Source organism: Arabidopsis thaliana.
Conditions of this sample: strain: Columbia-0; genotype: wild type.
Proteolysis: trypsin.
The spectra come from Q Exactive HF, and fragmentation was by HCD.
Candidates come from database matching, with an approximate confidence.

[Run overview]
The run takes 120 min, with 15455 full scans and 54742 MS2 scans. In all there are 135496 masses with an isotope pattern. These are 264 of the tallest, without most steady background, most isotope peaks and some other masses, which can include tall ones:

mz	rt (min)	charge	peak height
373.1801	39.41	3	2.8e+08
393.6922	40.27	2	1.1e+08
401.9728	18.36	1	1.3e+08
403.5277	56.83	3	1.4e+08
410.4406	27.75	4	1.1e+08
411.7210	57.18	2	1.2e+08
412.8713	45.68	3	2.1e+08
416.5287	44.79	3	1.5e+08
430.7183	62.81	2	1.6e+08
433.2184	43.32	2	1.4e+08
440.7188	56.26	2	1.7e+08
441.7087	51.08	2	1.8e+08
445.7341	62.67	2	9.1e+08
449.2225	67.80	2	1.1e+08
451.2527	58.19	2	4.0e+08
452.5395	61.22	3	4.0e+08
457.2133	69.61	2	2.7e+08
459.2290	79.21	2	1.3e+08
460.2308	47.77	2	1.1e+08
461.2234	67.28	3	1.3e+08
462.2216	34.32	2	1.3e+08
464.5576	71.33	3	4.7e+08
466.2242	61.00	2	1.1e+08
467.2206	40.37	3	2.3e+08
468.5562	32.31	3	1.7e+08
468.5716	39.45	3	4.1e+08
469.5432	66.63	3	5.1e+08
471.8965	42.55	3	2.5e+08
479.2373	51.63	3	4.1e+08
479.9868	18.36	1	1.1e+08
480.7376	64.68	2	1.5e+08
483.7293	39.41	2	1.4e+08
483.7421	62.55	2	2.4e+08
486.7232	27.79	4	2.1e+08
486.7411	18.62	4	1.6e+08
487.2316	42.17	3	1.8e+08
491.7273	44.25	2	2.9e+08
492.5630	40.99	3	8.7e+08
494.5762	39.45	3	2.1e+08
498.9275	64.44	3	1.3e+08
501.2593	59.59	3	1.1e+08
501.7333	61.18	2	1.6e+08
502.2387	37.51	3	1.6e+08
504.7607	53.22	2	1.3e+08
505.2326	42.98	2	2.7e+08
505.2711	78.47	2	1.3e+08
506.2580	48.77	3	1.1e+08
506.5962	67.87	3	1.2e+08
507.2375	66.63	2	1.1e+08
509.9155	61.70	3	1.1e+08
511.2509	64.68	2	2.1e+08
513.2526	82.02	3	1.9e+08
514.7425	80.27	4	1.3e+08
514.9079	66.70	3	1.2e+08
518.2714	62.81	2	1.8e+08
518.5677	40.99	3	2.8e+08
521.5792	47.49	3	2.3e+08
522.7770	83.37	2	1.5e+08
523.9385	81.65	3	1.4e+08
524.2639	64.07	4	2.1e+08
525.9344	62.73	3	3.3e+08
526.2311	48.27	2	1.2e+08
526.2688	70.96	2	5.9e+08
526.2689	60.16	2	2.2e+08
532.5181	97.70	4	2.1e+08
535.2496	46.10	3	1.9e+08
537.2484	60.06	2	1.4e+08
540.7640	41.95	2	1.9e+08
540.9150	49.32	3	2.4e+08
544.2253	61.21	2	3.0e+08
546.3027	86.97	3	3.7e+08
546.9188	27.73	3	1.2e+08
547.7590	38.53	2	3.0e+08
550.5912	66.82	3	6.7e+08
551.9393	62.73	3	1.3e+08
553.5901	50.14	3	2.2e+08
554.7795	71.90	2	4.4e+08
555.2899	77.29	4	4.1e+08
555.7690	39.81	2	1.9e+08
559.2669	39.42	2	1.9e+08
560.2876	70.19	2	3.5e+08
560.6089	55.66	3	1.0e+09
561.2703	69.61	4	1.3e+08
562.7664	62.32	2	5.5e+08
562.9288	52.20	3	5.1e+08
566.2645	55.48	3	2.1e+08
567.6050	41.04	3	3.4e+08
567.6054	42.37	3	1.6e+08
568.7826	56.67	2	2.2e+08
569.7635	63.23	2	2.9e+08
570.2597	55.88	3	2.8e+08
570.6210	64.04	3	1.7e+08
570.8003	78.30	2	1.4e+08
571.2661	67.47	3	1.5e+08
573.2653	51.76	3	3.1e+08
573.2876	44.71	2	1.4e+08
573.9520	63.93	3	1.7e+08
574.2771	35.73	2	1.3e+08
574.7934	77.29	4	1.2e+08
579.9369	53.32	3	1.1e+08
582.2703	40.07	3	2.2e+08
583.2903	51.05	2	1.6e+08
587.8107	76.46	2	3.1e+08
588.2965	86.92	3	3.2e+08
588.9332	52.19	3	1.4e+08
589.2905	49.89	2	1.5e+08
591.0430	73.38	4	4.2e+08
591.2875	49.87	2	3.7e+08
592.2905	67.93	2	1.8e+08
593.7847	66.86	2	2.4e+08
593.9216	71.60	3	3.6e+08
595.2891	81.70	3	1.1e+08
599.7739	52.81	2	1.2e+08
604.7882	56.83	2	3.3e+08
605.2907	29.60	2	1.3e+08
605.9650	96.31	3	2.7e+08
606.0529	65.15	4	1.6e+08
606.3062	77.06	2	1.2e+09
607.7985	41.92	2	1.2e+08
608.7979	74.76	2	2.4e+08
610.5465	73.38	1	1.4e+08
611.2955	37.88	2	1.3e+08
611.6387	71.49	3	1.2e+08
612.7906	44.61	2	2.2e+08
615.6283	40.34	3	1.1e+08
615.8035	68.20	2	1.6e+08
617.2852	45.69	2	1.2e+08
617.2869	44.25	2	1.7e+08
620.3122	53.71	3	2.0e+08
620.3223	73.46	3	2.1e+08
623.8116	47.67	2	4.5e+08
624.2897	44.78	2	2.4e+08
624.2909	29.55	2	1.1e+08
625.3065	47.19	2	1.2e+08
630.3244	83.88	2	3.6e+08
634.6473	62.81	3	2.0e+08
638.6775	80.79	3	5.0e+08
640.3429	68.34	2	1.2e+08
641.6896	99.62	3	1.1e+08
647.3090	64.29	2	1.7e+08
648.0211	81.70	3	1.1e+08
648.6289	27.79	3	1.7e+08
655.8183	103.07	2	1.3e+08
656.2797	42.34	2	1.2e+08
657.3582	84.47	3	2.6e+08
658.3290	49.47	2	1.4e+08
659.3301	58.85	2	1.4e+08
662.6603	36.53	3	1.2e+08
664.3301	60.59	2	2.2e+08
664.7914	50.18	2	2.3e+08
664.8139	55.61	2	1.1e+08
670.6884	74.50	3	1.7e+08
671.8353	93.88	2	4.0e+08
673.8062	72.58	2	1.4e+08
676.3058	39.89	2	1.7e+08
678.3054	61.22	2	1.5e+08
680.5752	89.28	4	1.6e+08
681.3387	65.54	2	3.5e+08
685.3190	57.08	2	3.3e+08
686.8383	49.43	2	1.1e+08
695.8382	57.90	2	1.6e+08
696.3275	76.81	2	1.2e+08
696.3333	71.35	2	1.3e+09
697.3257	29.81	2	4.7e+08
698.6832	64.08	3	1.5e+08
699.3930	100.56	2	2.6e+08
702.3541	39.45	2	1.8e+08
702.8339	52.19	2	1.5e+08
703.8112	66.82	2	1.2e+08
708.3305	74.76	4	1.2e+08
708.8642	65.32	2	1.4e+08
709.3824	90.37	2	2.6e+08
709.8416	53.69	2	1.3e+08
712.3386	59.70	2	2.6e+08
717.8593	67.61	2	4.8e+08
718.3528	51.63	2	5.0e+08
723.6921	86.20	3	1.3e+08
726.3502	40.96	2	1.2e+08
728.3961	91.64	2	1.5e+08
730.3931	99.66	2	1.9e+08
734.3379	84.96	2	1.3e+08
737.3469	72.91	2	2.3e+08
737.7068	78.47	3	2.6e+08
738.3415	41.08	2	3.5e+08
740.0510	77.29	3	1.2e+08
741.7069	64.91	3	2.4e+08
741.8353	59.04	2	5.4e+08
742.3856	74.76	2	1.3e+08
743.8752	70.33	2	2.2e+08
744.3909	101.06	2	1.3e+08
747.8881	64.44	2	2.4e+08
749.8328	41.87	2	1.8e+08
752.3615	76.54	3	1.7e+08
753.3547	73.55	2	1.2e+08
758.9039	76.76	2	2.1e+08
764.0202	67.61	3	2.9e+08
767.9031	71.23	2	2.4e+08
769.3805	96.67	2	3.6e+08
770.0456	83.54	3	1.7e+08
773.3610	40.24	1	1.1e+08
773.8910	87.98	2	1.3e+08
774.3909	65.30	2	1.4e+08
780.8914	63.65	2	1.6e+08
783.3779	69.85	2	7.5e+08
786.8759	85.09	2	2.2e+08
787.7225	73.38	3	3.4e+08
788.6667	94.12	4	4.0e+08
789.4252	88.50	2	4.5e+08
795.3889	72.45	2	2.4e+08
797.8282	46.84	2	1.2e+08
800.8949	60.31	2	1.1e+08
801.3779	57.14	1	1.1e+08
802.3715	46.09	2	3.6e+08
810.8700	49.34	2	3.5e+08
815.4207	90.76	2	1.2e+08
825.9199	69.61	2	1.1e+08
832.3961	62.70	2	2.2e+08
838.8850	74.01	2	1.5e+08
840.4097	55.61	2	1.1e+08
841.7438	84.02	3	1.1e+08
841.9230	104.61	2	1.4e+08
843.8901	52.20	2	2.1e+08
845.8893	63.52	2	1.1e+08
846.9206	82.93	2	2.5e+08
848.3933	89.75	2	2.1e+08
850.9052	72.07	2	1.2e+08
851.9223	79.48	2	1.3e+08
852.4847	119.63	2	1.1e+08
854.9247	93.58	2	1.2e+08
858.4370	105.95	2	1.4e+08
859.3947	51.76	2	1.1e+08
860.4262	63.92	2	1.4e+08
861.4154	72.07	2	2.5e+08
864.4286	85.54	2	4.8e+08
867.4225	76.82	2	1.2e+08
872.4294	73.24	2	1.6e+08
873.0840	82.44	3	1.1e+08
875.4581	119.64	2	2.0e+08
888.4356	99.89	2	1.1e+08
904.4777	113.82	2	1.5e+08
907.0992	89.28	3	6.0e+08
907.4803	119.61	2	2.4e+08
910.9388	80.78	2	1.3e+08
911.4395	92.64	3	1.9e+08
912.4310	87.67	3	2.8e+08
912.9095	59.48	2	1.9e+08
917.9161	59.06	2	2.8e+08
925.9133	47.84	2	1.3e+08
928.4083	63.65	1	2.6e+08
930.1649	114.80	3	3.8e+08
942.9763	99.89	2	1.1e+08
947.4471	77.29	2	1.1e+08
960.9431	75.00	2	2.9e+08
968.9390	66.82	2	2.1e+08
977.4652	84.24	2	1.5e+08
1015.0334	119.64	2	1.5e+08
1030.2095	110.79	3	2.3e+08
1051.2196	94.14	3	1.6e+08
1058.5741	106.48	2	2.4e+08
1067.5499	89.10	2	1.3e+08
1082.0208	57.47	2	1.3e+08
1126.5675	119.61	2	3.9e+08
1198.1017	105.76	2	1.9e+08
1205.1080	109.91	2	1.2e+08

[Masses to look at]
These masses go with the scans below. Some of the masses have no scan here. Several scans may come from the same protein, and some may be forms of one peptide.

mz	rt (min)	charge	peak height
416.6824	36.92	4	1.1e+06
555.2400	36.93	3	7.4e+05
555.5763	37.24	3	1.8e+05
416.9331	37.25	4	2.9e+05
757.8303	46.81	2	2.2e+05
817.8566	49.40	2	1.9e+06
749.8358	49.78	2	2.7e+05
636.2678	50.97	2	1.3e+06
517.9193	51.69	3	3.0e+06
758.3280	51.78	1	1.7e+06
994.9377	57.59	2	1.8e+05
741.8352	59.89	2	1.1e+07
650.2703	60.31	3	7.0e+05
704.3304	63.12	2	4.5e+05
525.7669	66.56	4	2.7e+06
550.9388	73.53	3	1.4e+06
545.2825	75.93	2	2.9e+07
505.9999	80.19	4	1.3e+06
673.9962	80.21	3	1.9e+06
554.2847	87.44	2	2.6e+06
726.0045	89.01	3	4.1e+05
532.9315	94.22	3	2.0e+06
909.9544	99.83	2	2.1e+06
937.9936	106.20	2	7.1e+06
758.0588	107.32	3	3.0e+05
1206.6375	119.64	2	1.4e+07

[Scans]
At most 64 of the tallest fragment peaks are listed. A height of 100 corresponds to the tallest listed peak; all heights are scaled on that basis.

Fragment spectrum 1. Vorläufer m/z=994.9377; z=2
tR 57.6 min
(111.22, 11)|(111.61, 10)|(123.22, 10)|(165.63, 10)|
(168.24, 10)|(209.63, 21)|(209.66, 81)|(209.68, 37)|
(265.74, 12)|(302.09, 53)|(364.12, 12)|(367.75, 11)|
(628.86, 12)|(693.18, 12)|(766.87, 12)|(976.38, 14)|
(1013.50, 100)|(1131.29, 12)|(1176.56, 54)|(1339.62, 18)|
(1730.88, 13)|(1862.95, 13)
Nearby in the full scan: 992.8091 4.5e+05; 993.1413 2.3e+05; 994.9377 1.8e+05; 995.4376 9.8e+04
Shortlist:
- SM[Oxidation]ESAQYYPENDLAQAR, 0.90
From: Putative fucosyltransferase-like protein (FUT12, Q9FX97)
Assignments: y9+ (1013.50); y10+ (1176.56); y11+ (1339.62); b8+ (976.38); b3+ (364.12)

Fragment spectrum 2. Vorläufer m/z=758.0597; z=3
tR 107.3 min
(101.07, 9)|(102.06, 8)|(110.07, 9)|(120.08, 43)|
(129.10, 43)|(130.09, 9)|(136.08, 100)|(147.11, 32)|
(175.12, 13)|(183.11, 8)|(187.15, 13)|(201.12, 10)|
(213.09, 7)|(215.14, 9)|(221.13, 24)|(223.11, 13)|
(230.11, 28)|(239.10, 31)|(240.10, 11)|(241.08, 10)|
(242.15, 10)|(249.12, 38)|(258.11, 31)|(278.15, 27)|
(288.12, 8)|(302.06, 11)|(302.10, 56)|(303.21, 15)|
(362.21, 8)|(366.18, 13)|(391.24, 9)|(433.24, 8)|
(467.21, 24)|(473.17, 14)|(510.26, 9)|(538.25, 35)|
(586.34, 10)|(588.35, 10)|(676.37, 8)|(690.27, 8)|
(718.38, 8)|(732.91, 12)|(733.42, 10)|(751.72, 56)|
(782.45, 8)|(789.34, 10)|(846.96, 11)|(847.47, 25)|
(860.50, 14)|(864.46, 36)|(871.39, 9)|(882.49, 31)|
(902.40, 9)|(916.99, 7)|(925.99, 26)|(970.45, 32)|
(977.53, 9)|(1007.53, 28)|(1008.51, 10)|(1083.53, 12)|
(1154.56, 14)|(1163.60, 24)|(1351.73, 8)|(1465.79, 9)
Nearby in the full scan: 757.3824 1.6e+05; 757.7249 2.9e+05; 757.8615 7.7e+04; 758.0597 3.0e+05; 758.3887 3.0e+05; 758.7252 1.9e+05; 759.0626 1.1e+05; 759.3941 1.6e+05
Shortlist:
- QEYSAEVIESFKQEVLLMK picked at isotope +1, 0.99
From: non-specific serine/threonine protein kinase (At3g06620, Q9C902)
Assignments: imm Y (136.08); p-H2O+++ (751.72); y1-H2O+ (129.10); imm F (120.08); y1+ (147.11); b2+ (258.11); y15++ (882.49); a2+ (230.11); y17++ (1007.53); y2+ (278.15); y16++ (925.99); y14++ 13C (847.47); y7+ (860.50); y12++ (732.91); y14++ (846.96); b2-H2O+ (240.10); b2-NH3+ (241.08); b7-H2O+ (789.34); y3+ (391.24); a1+ (101.07); y1-NH3+ (130.09); b6-H2O+ (690.27); internal SAE (288.12); y11+ (1351.73); y13++ (782.45); y11++ (676.37); imm E (102.06); y16-H2O++ (916.99)

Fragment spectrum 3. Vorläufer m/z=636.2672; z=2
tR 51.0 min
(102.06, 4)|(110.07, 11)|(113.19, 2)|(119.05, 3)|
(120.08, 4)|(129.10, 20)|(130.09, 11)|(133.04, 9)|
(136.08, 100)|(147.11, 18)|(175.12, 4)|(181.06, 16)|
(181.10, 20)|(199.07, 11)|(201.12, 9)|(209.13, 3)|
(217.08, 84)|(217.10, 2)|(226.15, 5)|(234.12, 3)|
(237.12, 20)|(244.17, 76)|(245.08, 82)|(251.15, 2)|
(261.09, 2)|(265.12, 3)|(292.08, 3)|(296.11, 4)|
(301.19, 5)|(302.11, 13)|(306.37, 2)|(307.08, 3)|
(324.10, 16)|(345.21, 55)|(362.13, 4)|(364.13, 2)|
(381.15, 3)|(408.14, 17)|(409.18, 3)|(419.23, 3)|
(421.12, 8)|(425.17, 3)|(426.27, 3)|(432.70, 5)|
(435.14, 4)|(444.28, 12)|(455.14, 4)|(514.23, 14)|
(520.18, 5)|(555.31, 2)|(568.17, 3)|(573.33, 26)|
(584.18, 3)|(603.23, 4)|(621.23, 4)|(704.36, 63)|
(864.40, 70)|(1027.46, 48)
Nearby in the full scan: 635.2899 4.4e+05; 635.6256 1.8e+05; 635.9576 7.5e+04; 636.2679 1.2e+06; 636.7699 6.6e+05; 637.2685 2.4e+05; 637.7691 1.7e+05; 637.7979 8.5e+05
Shortlist:
- N[Deamidated]EYC[Carbamidomethyl]MEVTPK, 0.99
From: UTP--glucose-1-phosphate uridylyltransferase 2 (UGP2, Q9M9P3) (or a close relative)
Assignments: imm Y (136.08); a2+ (217.08); b2+ (245.08); y2+ (244.17); y7+ (864.40); y6+ (704.36); y3+ (345.21); y8+ (1027.46); y5+ (573.33); y1-H2O+ (129.10); y1+ (147.11); b3+ (408.14); internal YC[Carbamidomethyl] (324.10); y8++ (514.23); y4+ (444.28); y1-NH3+ (130.09); imm C(cam) (133.04); internal VT (201.12); internal C[Carbamidomethyl]ME (421.12); y2-H2O+ (226.15); y7++ (432.70); internal YC[Carbamidomethyl]-CO (296.11); imm E (102.06); internal YC[Carbamidomethyl]M (455.14); internal EYC[Carbamidomethyl]M (584.18); b4+ (568.17); internal C[Carbamidomethyl]M (292.08); y4-H2O+ (426.27); internal ME (261.09); y5-H2O+ (555.31)

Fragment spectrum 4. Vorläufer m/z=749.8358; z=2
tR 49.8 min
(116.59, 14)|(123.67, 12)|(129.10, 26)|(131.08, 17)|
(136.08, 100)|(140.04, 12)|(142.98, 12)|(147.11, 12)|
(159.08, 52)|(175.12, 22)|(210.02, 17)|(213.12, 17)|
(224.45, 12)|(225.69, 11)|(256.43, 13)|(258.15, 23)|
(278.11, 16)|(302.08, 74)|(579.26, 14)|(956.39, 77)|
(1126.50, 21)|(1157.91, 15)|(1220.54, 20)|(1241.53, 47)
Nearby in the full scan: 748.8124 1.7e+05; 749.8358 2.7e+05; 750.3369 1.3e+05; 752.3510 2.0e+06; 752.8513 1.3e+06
Shortlist:
- SAVDGLTEM[Oxidation]SESEK, 0.90
From: UTP--glucose-1-phosphate uridylyltransferase 2 (UGP2, Q9M9P3)
Assignments: y8+ (956.39); b2+ (159.08); y11+ (1241.53); y1-H2O+ (129.10); b3+ (258.15); y10+ (1126.50); a2+ (131.08); y5+ (579.26); y1+ (147.11)

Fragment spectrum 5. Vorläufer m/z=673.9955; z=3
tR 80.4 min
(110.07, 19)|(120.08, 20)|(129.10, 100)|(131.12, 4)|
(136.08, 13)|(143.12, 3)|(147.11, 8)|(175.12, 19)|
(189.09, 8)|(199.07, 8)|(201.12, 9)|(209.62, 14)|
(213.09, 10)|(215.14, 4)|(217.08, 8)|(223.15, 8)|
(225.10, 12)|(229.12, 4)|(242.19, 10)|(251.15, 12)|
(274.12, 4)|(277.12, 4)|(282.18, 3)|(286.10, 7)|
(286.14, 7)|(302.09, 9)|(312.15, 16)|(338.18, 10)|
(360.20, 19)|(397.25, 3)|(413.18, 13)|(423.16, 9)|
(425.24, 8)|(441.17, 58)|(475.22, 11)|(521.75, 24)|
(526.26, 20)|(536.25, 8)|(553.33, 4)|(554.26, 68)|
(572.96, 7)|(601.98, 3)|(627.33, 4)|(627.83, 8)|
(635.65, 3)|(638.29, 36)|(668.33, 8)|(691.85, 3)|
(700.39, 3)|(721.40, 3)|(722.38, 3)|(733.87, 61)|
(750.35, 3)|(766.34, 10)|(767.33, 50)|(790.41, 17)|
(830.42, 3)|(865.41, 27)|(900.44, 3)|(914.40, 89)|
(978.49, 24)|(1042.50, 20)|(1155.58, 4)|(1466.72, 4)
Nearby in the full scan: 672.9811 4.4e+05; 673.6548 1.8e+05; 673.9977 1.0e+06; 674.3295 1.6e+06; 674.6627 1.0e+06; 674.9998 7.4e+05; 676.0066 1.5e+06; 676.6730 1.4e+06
Shortlist:
- DTSHIPDVLKFEYDNAR, 0.99
From: Lipid phosphate phosphatase gamma (LPPG, Q6NLA5)
Assignments: y7+ (914.40); b5+ (554.26); y12++ (733.87); b4+ (441.17); y6+ (767.33); y5+ (638.29); b8+ (865.41); b9+ (978.49); y8++ (521.75); a5+ (526.26); imm F (120.08); y8+ (1042.50); y1+ (175.12); imm H (110.07); y3+ (360.20); y13++ (790.41); internal PDV (312.15); a4+ (413.18); imm Y (136.08); internal SH (225.10); internal HI (251.15); y4+ (475.22); b7+ (766.34); internal SHI (338.18); internal PD (213.09); internal LK (242.19); b4-H2O+ (423.16); internal HI-CO (223.15); b5-H2O+ (536.25); internal IPDV (425.24); b2+ (217.08); a2+ (189.09); p-NH3+++ (668.33); b2-H2O+ (199.07); y10++ (627.83); b3-H2O+ (286.10); y14+++ (572.96); internal FE (277.12); y9+ (1155.58); b11++ (627.33); y12+ (1466.72); b12++ (691.85); y16+++ (635.65)

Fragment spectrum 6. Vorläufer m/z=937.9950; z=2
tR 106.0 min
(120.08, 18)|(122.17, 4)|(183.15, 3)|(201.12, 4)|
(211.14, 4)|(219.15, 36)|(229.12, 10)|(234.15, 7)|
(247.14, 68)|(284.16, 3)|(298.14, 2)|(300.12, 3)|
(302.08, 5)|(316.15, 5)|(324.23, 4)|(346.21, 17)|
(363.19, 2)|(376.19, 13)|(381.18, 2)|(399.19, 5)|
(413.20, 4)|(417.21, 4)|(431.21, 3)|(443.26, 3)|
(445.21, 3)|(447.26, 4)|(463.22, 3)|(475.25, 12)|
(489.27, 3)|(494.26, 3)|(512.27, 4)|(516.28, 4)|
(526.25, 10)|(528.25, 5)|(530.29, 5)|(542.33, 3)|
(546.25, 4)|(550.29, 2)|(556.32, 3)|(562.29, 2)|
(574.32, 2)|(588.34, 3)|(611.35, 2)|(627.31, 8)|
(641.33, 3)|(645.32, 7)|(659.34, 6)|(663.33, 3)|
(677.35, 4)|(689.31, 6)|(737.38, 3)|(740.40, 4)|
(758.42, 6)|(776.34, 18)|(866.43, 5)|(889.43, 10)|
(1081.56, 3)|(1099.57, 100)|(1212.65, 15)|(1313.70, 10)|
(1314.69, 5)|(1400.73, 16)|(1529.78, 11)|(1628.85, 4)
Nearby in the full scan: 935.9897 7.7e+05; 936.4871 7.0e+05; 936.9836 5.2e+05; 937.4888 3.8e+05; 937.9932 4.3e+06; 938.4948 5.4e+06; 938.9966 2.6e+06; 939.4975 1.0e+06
Shortlist:
- VFVESTLPIISYYESK, 0.99
From: UMP-CMP kinase (AXX17_At3g54590, A0A178VKQ6)
Assignments: y9+ (1099.57); b2+ (247.14); a2+ (219.15); y6+ (776.34); imm F (120.08); b3+ (346.21); y12+ (1400.73); y10+ (1212.65); internal FVE (376.19); b4+ (475.25); y13+ (1529.78); y11+ (1313.70); internal VE (229.12); y4+ (526.25); y7+ (889.43); b6-H2O+ (645.32); y2+ (234.15); y5+ (689.31); internal VES (316.15); a4+ (447.26); internal IS (201.12); y14+ (1628.85); internal LPI (324.23); internal LP (211.14); internal FVES (463.22); internal PIISYY (737.38); b6+ (663.33); y9-H2O+ (1081.56); internal LP-CO (183.15); internal ESTL (431.21); b5+ (562.29); y9++ (550.29); y3+ (363.19); internal PIISY (574.32); internal VES-H2O (298.14)

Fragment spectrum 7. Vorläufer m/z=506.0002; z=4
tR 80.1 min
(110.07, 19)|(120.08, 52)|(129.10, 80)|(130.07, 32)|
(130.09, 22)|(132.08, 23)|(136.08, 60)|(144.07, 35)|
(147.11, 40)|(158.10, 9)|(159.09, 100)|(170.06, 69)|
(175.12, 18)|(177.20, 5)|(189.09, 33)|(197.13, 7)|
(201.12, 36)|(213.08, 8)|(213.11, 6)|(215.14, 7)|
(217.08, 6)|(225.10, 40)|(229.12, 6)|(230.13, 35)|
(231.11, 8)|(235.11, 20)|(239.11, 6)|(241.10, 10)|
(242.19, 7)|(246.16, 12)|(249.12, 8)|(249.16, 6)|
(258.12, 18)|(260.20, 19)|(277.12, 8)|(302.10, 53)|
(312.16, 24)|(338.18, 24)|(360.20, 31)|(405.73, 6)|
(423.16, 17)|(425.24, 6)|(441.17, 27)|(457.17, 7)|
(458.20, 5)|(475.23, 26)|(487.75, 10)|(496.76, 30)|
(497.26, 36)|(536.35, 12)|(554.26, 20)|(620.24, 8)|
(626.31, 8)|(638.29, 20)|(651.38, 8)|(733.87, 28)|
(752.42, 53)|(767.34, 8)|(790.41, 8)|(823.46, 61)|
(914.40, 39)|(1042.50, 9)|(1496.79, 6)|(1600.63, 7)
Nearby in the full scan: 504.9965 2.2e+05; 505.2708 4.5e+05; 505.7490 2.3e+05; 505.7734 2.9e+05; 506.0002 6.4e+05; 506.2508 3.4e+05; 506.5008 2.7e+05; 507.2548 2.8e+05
Shortlist:
- DTSHIPDVLKFEYDNAR picked at isotope +1, 0.99
From: Lipid phosphate phosphatase gamma (LPPG, Q6NLA5)
Assignments: imm Y (136.08); imm F (120.08); y7+ (914.40); a2+ (189.09); y3+ (360.20); y12++ (733.87); b4+ (441.17); y4+ (475.23); internal SHI (338.18); internal PDV (312.16); y5+ (638.29); b5+ (554.26); imm H (110.07); y1+ (175.12); b4-H2O+ (423.16); y2+ (246.16); y8+ (1042.50); y13++ (790.41); internal IPDV (425.24); b2+ (217.08); y4-NH3+ (458.20)

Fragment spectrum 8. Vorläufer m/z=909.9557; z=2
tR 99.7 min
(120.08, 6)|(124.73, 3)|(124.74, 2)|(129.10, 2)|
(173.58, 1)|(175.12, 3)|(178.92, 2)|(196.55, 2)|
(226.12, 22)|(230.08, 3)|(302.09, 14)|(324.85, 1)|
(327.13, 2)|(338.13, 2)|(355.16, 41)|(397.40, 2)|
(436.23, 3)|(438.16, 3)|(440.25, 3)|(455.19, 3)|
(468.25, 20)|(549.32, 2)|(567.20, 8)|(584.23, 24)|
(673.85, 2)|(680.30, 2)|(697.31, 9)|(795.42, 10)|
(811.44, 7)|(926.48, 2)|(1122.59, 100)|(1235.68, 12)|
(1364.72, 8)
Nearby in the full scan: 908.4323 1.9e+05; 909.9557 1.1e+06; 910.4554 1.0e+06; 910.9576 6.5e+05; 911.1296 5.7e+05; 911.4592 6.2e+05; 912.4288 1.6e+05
Shortlist:
- DNPQEIPVDYVLFNR, 0.99
From: glucan endo-1,3-beta-D-glucosidase (AT9943_LOCUS15975, A0A7G2EZ92)
Assignments: y9+ (1122.59); internal PQE (355.16); b5+ (584.23); internal PQ (226.12); internal PQEI (468.25); y10+ (1235.68); y13++ (795.42); b6+ (697.31); y11+ (1364.72); b5-NH3+ (567.20); y6+ (811.44); imm F (120.08); b2+ (230.08); y1+ (175.12); b4-NH3+ (438.16); b4+ (455.19); y3+ (436.23); y7+ (926.48); y4+ (549.32); b6-NH3+ (680.30); y11-H2O++ (673.85); b3+ (327.13)

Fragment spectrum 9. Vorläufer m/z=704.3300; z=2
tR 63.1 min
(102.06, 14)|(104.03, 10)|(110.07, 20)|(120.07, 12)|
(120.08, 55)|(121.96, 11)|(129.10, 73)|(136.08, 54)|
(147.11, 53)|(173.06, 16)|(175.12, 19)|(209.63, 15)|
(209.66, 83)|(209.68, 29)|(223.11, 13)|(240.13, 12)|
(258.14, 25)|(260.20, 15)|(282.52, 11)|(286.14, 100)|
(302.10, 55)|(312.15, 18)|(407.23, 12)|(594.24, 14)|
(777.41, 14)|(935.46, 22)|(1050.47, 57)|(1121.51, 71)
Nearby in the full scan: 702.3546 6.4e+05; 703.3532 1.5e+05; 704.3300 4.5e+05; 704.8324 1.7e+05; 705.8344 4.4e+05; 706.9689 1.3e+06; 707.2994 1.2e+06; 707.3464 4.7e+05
Shortlist:
- DGLADDDANLM[Oxidation]IK picked at isotope +1, 0.99
From: tRNA ligase 1 (RNL, Q0WL81)
Assignments: b3+ (286.14); y1-H2O+ (129.10); y10+ (1121.51); y9+ (1050.47); internal ADD (302.10); y1+ (147.11); a3+ (258.14); y8+ (935.46); b2+ (173.06); y2+ (260.20); y3+ (407.23)

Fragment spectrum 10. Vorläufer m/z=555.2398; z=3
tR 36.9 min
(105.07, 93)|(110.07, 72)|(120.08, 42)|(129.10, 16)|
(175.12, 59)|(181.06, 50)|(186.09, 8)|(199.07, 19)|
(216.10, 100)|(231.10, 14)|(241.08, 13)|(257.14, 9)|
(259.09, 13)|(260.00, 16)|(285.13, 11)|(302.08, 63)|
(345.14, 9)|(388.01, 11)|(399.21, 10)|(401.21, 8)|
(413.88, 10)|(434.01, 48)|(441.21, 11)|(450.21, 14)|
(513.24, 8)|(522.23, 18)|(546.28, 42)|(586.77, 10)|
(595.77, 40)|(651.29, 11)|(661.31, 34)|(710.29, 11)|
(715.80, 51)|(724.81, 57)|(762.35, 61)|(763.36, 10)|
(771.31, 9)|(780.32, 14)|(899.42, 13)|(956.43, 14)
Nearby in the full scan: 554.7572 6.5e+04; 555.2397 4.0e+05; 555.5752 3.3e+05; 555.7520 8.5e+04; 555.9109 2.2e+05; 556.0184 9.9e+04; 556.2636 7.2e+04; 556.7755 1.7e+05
Shortlist:
- SQEEFSGHTDFSHR, 0.99
From: hypothetical protein (AT9943_LOCUS19050, A0A7G2F7D7)
Assignments: b2+ (216.10); imm H (110.07); y6+ (762.35); y1+ (175.12); y12++ (724.81); y12-H2O++ (715.80); y4+ (546.28); imm F (120.08); y10++ (595.77); y5+ (661.31); b2-NH3+ (199.07); y9++ (522.23); y8+ (956.43); y13-NH3++ (780.32); y7++ (450.21); internal EE-CO (231.10); internal EE-H2O (241.08); internal EE (259.09); y7+ (899.42); y11-H2O++ (651.29); y7-H2O++ (441.21); y3+ (399.21); y10-H2O++ (586.77); b3+ (345.14); y9-H2O++ (513.24)

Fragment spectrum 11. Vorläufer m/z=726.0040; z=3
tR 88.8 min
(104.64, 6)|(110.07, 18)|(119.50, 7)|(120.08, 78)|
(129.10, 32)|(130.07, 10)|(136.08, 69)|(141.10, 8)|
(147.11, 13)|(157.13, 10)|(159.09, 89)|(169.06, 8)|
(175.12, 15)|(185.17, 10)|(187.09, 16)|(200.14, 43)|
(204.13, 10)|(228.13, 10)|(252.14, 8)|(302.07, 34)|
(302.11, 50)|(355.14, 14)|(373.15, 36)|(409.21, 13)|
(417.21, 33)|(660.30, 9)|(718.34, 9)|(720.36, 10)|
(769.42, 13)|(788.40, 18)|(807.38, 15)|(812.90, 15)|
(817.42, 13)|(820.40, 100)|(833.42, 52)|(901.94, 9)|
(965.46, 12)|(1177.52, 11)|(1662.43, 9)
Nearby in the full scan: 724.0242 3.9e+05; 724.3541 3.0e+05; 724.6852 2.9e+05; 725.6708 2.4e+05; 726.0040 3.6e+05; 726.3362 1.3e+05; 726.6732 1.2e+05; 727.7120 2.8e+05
Shortlist:
- EGWYPPGHGDVFPALM[Oxidation]NSGK picked at isotope +1, 0.90
From: UTP--glucose-1-phosphate uridylyltransferase 2 (UGP2, Q9M9P3)
Assignments: y16++ (820.40); imm W (159.09); imm F (120.08); imm Y (136.08); y8+ (833.42); b3+ (373.15); y8++ (417.21); y1-H2O+ (129.10); imm H (110.07); y16-CH4SO++ (788.40); b3-H2O+ (355.14); y8-CH4SO+ (769.42); y1+ (147.11); b11-H2O+ (1177.52); y2+ (204.13); y17++ (901.94); b2-H2O+ (169.06); internal PPG (252.14)

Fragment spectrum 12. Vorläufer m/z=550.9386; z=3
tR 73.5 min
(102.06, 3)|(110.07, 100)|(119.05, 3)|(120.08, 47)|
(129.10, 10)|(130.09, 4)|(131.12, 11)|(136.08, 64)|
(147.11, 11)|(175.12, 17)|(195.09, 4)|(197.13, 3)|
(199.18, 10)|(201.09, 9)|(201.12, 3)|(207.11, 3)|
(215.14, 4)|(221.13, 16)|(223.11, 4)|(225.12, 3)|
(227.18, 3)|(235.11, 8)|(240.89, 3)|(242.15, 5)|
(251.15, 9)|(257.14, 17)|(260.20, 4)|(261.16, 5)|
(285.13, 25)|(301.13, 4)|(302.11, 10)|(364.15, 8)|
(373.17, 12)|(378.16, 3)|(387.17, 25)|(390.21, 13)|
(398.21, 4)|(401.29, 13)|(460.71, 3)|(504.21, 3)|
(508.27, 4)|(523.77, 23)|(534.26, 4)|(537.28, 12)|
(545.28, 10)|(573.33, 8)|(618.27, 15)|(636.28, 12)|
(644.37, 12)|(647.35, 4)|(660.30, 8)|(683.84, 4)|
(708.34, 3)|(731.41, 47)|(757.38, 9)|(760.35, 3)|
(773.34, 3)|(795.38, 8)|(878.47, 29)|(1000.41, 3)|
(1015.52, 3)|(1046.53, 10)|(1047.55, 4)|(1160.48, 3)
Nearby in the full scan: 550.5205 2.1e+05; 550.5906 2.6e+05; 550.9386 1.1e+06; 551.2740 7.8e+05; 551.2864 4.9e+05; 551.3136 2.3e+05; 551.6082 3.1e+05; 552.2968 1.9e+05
Shortlist:
- HFSYTHFSAGDLLR, 0.99
From: UMP-CMP kinase (AXX17_At3g54590, A0A178VKQ6)
Assignments: imm H (110.07); imm Y (136.08); imm F (120.08); y7+ (731.41); y8+ (878.47); b6++ (387.17); b2+ (285.13); y1+ (175.12); a2+ (257.14); b5-H2O+ (618.27); y3+ (401.29); b5+ (636.28); y6+ (644.37); internal LL-CO (199.18); y13++ (757.38); internal FS (235.11); y5+ (573.33); y12++ (683.84); y9++ (508.27); b6+ (773.34); y9+ (1015.52); internal FS-CO (207.11); b6-H2O++ (378.16); b7++ (460.71); internal LL (227.18)

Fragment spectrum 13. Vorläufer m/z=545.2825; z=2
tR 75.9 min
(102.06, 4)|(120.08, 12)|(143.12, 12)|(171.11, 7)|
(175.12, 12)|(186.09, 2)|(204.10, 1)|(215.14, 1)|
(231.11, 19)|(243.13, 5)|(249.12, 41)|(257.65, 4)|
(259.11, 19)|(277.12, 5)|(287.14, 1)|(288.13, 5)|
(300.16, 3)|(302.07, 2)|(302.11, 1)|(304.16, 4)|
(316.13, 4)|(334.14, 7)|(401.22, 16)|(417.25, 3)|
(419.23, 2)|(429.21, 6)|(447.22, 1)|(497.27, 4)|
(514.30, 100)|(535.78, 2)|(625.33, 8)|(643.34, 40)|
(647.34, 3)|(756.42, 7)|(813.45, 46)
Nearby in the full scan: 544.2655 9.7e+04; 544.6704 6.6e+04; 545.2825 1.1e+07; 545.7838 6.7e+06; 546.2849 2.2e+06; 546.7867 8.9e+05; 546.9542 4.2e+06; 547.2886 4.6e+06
Shortlist:
- EFGLEPLER, 0.99
From: B3 domain-containing protein At3g19184 (At3g19184, Q1G3M3)
Assignments: y4+ (514.30); y7+ (813.45); a2+ (249.12); y5+ (643.34); b2-H2O+ (259.11); imm F (120.08); y1+ (175.12); internal GL-CO (143.12); y5-H2O+ (625.33); internal GL (171.11); y6+ (756.42); b3+ (334.14); b4-H2O+ (429.21); b2+ (277.12); internal LE (243.13); y4-NH3+ (497.27); y4++ (257.65); a1+ (102.06); b3-H2O+ (316.13); y2+ (304.16); y3+ (417.25); internal GLE (300.16); a4+ (419.23); b4+ (447.22); internal LE-CO (215.14); y2-NH3+ (287.14)

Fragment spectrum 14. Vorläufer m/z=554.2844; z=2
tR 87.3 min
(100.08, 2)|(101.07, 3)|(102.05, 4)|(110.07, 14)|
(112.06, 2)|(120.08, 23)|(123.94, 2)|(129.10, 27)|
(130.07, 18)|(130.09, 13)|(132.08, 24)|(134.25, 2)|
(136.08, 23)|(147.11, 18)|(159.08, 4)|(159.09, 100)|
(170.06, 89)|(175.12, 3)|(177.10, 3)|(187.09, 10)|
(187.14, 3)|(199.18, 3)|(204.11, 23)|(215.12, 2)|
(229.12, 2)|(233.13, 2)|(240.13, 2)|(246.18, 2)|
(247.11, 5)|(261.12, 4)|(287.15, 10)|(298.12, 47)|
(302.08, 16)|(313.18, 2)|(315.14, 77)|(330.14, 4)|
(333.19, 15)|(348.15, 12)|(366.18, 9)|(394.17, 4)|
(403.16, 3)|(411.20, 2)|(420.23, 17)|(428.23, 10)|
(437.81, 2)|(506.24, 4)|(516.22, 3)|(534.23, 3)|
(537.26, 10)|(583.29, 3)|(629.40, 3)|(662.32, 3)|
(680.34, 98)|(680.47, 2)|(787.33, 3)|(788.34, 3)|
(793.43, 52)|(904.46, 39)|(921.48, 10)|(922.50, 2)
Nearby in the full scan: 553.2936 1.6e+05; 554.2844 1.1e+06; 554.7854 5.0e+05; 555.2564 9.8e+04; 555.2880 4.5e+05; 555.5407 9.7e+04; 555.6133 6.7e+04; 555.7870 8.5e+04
Shortlist:
- WQIPYSWK, 0.99
From: Proteasome assembly chaperone 2 (At3g18940, A0A5S9XDH9)
Assignments: imm W (159.09); y5+ (680.34); b2+ (315.14); y6+ (793.43); b2-NH3+ (298.12); y7-NH3+ (904.46); y1-H2O+ (129.10); imm Y (136.08); y1+ (147.11); y3+ (420.23); y2+ (333.19); y1-NH3+ (130.09); internal PYS (348.15); b3+ (428.23); y7+ (921.48); a2+ (287.15); internal PY (261.12); internal PYS-H2O (330.14); y4+ (583.29); y5-H2O+ (662.32); imm Q (101.07); internal PYSW (534.23); internal PY-CO (233.13); b3-NH3+ (411.20)

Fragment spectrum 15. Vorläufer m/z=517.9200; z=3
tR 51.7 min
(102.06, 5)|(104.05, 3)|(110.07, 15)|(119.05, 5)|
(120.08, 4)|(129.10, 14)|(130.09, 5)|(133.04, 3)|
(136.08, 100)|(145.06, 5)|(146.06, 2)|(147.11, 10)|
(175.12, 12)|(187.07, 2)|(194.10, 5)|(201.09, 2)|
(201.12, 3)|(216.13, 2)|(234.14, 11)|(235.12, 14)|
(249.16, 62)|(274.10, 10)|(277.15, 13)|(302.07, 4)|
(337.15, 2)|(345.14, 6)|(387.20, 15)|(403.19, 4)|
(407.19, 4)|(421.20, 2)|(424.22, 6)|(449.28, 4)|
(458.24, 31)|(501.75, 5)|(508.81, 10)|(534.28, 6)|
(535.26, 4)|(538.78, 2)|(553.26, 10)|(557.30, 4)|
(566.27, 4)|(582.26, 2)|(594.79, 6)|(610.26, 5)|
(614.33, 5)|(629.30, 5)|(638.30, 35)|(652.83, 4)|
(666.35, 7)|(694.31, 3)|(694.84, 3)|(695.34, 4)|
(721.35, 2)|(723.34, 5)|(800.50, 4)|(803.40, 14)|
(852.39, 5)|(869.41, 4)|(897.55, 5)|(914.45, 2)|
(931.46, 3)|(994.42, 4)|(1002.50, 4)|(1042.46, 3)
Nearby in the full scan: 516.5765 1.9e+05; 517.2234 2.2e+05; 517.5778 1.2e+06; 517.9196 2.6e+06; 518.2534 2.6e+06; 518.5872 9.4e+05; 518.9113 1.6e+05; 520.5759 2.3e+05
Shortlist:
- YLSGEAQHIEW[Trp->Kynurenin]SK, 0.90
From: UTP--glucose-1-phosphate uridylyltransferase 2 (UGP2, Q9M9P3) (or a close relative)
Assignments: imm Y (136.08); a2+ (249.16); y11++ (638.30); imm H (110.07); y1-H2O+ (129.10); y6+ (803.40); b2+ (277.15); y2+ (234.14); y4+ (553.26); internal SGE (274.10); y1+ (147.11); y5+ (666.35); y3+ (424.22); y10++ (594.79); internal SGEA (345.14); imm E (102.06); y1-NH3+ (130.09); y11-H2O++ (629.30); internal SG (145.06); y8++ (501.75); y9++ (566.27); y12++ 13C (695.34); y3-NH3+ (407.19); y8+ (1002.50); y12++ (694.84); y7+ (931.46); b12-H2O++ (694.31); internal LS (201.12); y2-H2O+ (216.13); internal EA (201.09); y7-NH3+ (914.45); internal GE (187.07)

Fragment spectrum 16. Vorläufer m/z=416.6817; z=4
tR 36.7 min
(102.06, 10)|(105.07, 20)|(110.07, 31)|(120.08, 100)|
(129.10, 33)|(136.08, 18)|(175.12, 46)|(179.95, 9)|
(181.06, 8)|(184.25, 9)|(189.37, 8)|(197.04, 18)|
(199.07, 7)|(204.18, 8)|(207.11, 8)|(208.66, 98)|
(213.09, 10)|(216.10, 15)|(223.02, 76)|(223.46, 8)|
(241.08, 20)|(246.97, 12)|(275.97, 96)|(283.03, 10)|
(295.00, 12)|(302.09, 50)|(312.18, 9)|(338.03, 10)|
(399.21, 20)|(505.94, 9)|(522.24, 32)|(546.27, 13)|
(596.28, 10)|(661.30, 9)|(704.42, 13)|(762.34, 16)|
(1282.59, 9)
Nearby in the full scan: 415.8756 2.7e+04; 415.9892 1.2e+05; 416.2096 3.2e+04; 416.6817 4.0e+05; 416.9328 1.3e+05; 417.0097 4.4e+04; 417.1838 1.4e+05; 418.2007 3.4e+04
The same neutral mass as scan 10, at another charge and at about the same time. The peaks in common include scan 10's b2+, y1+, y3+, y4+, y5+, y6+ and y9++.
Shortlist:
- SQEEFSGHTDFSHR, 0.99
From: hypothetical protein (AT9943_LOCUS19050, A0A7G2F7D7)
Assignments: imm F (120.08); y1+ (175.12); y9++ (522.24); imm H (110.07); y3+ (399.21); y6+ (762.34); b2+ (216.10); y4+ (546.27); imm E (102.06); y2+ (312.18); y5+ (661.30); b2-NH3+ (199.07)

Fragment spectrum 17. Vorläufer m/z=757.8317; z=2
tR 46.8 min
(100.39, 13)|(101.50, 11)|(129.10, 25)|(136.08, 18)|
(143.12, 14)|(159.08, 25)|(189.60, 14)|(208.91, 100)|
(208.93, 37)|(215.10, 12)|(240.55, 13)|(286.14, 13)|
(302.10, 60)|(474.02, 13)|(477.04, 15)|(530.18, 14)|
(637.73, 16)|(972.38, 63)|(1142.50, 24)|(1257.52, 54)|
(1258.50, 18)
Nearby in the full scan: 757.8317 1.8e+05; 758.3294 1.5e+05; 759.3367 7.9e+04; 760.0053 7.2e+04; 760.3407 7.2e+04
Shortlist:
- SAVDGLTEM[Dioxidation]SESEK, 0.35
From: UTP--glucose-1-phosphate uridylyltransferase 2 (UGP2, Q9M9P3), if the peptide is right
Assignments: y8+ (972.38); y11+ (1257.52); y1-H2O+ (129.10); b2+ (159.08); y10+ (1142.50); internal AVD (286.14)

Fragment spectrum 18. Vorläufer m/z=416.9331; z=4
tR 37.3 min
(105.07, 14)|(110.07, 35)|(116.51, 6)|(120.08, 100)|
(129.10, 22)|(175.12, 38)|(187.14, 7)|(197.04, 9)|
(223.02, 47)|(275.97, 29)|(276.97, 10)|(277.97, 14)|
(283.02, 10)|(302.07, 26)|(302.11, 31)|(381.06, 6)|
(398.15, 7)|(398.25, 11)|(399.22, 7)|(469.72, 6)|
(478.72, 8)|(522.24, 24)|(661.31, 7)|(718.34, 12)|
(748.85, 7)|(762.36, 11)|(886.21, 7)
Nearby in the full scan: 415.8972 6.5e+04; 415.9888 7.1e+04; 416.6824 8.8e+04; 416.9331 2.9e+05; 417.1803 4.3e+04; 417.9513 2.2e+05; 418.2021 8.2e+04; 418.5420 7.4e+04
Shortlist:
- SQEEFSGHTDFSHR picked at isotope +1, 0.90
From: hypothetical protein (AT9943_LOCUS19050, A0A7G2F7D7)
Assignments: imm F (120.08); y1+ (175.12); imm H (110.07); y9++ (522.24); y6+ (762.36); y8++ (478.72); y5+ (661.31); y8-H2O++ (469.72)

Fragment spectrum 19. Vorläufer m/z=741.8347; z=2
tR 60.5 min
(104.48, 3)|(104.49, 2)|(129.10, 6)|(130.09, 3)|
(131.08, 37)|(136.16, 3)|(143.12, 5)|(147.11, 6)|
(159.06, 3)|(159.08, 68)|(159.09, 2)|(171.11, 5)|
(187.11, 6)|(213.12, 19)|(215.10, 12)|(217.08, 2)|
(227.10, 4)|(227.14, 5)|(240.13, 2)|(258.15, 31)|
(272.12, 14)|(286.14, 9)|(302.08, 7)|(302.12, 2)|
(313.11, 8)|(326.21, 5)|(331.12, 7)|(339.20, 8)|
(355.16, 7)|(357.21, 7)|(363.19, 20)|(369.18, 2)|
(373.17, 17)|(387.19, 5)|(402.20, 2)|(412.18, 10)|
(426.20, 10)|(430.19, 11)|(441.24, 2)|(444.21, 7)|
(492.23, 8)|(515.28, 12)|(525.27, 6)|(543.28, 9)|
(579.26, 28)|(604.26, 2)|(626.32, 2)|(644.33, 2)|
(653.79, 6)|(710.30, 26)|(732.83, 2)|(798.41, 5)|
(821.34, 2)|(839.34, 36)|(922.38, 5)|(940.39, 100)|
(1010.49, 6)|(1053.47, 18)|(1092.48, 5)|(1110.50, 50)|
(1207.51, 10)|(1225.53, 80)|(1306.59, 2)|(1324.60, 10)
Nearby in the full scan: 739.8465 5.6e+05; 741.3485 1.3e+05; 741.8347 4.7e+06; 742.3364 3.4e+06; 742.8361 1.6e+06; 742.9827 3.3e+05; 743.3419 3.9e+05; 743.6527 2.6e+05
Compared with scan 4, the neutral mass is about 16.00 Da lighter. Recurring here: scan 4's b2+, b3+, y1+ and y5+. Shifted by that mass: that scan's y8+ to 940.39, y10+ to 1110.50, y11+ to 1225.53.
Shortlist:
- SAVDGLTEMSESEK, 0.99
From: UTP--glucose-1-phosphate uridylyltransferase 2 (UGP2, Q9M9P3)
Assignments: y8+ (940.39); y11+ (1225.53); b2+ (159.08); y10+ (1110.50); a2+ (131.08); y7+ (839.34); b3+ (258.15); y5+ (579.26); y6+ (710.30); y3+ (363.19); y9+ (1053.47); b4+ (373.17); internal VDG (272.12); a6+ (515.28); internal VD (215.10); b5+ (430.19); y12+ (1324.60); b12+ (1207.51); b5-H2O+ (412.18); b6+ (543.28); internal AVD (286.14); y4+ (492.23); b4-H2O+ (355.16); y1+ (147.11); internal VD-CO (187.11); y1-H2O+ (129.10); y12-H2O++ (653.79); b6-H2O+ (525.27); internal AV (171.11); y8-H2O+ (922.38); internal AV-CO (143.12); y10-H2O+ (1092.48); internal DGLT (387.19); y1-NH3+ (130.09); internal SE (217.08); b3-H2O+ (240.13); a5+ (402.20); p-H2O++ (732.83); b7-H2O+ (626.32); y12-H2O+ (1306.59); y11-H2O++ (604.26); b7+ (644.33); y7-H2O+ (821.34)

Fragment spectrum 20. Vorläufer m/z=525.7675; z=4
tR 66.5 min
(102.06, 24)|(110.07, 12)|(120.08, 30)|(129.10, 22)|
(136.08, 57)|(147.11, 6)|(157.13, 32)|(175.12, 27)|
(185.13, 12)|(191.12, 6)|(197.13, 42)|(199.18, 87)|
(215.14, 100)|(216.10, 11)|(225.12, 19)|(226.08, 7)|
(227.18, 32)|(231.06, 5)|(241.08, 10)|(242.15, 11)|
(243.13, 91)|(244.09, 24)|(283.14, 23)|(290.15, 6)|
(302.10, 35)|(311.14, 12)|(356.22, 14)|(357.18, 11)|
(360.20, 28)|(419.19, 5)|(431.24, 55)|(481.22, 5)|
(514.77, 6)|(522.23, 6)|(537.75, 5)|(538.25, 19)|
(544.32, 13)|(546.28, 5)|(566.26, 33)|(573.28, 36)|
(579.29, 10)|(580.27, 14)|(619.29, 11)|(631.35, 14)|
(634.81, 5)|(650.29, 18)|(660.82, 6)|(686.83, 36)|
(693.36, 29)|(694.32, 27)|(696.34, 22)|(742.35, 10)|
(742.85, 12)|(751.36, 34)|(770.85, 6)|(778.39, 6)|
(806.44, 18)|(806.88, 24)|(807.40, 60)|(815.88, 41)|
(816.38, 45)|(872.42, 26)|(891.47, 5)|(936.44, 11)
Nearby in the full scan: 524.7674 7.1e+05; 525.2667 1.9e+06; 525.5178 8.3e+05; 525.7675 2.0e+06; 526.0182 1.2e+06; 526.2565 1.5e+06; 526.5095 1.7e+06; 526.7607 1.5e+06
Shortlist:
- ILELEESQEHLKQEMSR picked at isotope +1, 0.99
From: non-specific serine/threonine protein kinase (At3g06620, Q9C902)
Assignments: a2+ (199.18); y13++ 13C (816.38); y13++ (815.88); y11++ (686.83); y12++ (751.36); b2+ (227.18); y1+ (175.12); y14++ (872.42); imm E (102.06); y13-H2O++ (806.88); y5+ (650.29); b3+ (356.22); y12-NH3++ (742.85); imm H (110.07); y12-H2O++ (742.35); y9++ (579.29); y6+ (778.39); y4+ (522.23); y8++ (514.77); y7+ (891.47); y10-NH3++ (634.81)

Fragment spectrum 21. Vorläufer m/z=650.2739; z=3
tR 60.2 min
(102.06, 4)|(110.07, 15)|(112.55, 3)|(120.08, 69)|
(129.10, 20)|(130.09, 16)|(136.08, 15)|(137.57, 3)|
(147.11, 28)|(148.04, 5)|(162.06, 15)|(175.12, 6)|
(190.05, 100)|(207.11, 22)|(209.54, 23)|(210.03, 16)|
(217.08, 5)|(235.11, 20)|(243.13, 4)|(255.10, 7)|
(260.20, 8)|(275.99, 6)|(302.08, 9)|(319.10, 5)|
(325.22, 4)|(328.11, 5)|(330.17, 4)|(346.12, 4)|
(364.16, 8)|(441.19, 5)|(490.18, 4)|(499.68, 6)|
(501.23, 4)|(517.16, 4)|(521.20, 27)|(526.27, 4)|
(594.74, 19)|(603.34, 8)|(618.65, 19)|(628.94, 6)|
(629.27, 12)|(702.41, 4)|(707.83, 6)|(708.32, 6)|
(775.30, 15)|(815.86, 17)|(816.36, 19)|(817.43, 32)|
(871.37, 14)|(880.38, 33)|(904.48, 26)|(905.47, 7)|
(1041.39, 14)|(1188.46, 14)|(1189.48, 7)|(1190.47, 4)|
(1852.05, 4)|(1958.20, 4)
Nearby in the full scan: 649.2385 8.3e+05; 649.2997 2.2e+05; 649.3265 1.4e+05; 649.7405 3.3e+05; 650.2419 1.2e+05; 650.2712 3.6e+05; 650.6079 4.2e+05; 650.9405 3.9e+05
Shortlist:
- [Acetyl]-M[Oxidation]ESELIFHEGGC[Carbamidomethyl]HC[Carbamidomethyl]GK, 0.99
From: CENP-V/GFA domain-containing protein (AXX17_At5g16580, A0A178UCD0)
Assignments: b1+ (190.05); imm F (120.08); y15++ (880.38); y1+ (147.11); y9++ (521.20); y1-H2O+ (129.10); y14++ 13C (816.36); y10++ (594.74); y14++ (815.86); y1-NH3+ (130.09); imm H (110.07); a1+ (162.06); y7+ (775.30); y10+ (1188.46); y15-H2O++ (871.37); y9+ (1041.39); p-CH4SO+++ 13C (629.27); y3+ (364.16); b2-CH4SO+ (255.10); y12++ 13C (708.32); p-CH4SO+++ (628.94); y12++ (707.83); internal ES (217.08); internal ESE-H2O (328.11); b2+ (319.10); imm E (102.06); internal EL (243.13); internal SEL (330.17); internal ESE (346.12); b4-H2O+ (517.16)

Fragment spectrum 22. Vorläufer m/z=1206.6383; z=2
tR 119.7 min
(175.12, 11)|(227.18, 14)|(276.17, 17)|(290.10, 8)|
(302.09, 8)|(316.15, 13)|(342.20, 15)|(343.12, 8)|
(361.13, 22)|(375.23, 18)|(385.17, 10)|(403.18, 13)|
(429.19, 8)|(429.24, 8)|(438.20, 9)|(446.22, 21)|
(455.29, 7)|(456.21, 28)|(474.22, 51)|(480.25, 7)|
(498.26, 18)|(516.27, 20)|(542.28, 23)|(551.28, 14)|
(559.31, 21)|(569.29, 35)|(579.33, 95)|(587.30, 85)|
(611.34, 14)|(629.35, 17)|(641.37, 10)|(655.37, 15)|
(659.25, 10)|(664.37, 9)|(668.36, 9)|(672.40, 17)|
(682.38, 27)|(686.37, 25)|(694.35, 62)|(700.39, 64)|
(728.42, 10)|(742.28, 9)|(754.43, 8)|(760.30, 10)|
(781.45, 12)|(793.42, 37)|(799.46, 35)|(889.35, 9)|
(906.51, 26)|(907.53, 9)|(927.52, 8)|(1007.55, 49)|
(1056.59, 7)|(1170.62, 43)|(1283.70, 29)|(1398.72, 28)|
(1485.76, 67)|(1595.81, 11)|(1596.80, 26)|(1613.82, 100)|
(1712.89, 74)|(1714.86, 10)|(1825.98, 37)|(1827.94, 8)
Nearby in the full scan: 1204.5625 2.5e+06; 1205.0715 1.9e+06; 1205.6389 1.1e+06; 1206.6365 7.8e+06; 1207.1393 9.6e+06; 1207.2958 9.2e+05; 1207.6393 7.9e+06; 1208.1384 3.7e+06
Shortlist:
- ASSDLLLVQSDLYTLVDGFVTR, 0.99
From: UTP--glucose-1-phosphate uridylyltransferase 2 (UGP2, Q9M9P3)
Assignments: y14+ (1613.82); y5+ (579.33); b6+ (587.30); y15+ (1712.89); y13+ (1485.76); b7+ (700.39); y6+ (694.35); b5+ (474.22); y9+ (1007.55); y10+ (1170.62); y7+ (793.42); y16+ (1825.98); b8+ (799.46); b6-H2O+ (569.29); y11+ (1283.70); y12+ (1398.72); b5-H2O+ (456.21); b7-H2O+ (682.38); y8+ (906.51); y14-NH3+ (1596.80); b4+ (361.13); a5+ (446.22); a6+ (559.31); y3+ (375.23); y2+ (276.17); a7+ (672.40); internal DLL (342.20); internal LL (227.18); internal SDL (316.15); internal SSDL (403.18); b8-H2O+ (781.45); y1+ (175.12); y14-H2O+ (1595.81); internal SDLL (429.24); b9+ (927.52); b4-H2O+ (343.12); internal SSD (290.10); internal DLLL (455.29)

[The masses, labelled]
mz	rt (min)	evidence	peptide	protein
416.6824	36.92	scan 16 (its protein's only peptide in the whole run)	SQEEFSGHTDFSHR	hypothetical protein (A0A7G2F7D7) (rests on one peptide)
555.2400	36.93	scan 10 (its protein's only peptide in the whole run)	SQEEFSGHTDFSHR	hypothetical protein (A0A7G2F7D7) (rests on one peptide)
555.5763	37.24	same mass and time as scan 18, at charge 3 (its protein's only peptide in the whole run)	SQEEFSGHTDFSHR picked at isotope +1	hypothetical protein (A0A7G2F7D7) (rests on one peptide)
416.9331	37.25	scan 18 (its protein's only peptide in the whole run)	SQEEFSGHTDFSHR picked at isotope +1	hypothetical protein (A0A7G2F7D7) (rests on one peptide)
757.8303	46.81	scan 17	SAVDGLTEM[Dioxidation]SESEK (only a guess)	UGP2, if the peptide is right
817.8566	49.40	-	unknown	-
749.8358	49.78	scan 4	SAVDGLTEM[Oxidation]SESEK	UGP2
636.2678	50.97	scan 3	N[Deamidated]EYC[Carbamidomethyl]MEVTPK	UGP2 (or a close relative)
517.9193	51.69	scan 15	YLSGEAQHIEW[Trp->Kynurenin]SK	UGP2 (or a close relative)
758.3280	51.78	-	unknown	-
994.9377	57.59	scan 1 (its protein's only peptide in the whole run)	SM[Oxidation]ESAQYYPENDLAQAR	FUT12 (rests on one peptide)
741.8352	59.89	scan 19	SAVDGLTEMSESEK	UGP2
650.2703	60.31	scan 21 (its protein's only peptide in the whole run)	[Acetyl]-M[Oxidation]ESELIFHEGGC[Carbamidomethyl]HC[Carbamidomethyl]GK	CENP-V/GFA domain-containing protein (A0A178UCD0) (rests on one peptide)
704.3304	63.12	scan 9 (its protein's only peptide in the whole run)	DGLADDDANLM[Oxidation]IK picked at isotope +1	RNL (rests on one peptide)
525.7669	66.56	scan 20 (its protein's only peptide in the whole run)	ILELEESQEHLKQEMSR picked at isotope +1	non-specific serine/threonine protein kinase (Q9C902) (rests on one peptide)
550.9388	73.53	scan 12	HFSYTHFSAGDLLR	UMP-CMP kinase (A0A178VKQ6)
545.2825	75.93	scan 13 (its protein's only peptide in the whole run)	EFGLEPLER	At3g19184 (rests on one peptide)
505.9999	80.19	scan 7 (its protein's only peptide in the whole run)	DTSHIPDVLKFEYDNAR picked at isotope +1	LPPG (rests on one peptide)
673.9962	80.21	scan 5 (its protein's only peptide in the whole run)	DTSHIPDVLKFEYDNAR	LPPG (rests on one peptide)
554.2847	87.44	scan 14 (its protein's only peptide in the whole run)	WQIPYSWK	Proteasome assembly chaperone 2 (A0A5S9XDH9) (rests on one peptide)
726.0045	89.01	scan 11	EGWYPPGHGDVFPALM[Oxidation]NSGK picked at isotope +1	UGP2
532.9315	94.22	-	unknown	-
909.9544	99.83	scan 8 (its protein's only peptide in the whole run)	DNPQEIPVDYVLFNR	glucan endo-1,3-beta-D-glucosidase (A0A7G2EZ92) (rests on one peptide)
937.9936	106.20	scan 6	VFVESTLPIISYYESK	UMP-CMP kinase (A0A178VKQ6)
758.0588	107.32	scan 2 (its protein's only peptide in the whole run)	QEYSAEVIESFKQEVLLMK picked at isotope +1	non-specific serine/threonine protein kinase (Q9C902) (rests on one peptide)
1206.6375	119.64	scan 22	ASSDLLLVQSDLYTLVDGFVTR	UGP2

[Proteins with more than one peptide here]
- Scans 2 and 20: 2 peptides of non-specific serine/threonine protein kinase (At3g06620, Q9C902). These scans cover residues 13-29 and 526-544 of its 773 residues.
- Scans 3, 4, 11, 15, 19 and 22: 5 peptides of UTP--glucose-1-phosphate uridylyltransferase 2 (UGP2, Q9M9P3). These scans cover residues 13-26, 36-48, 185-204, 241-250 and 361-382 of its 469 residues. 2 of the peptides could also come from a close relative. Scan 17 may belong here too.
- Scans 6 and 12: 2 peptides of UMP-CMP kinase (AXX17_At3g54590, A0A178VKQ6). These scans cover residues 656-669 and 774-789 of its 816 residues.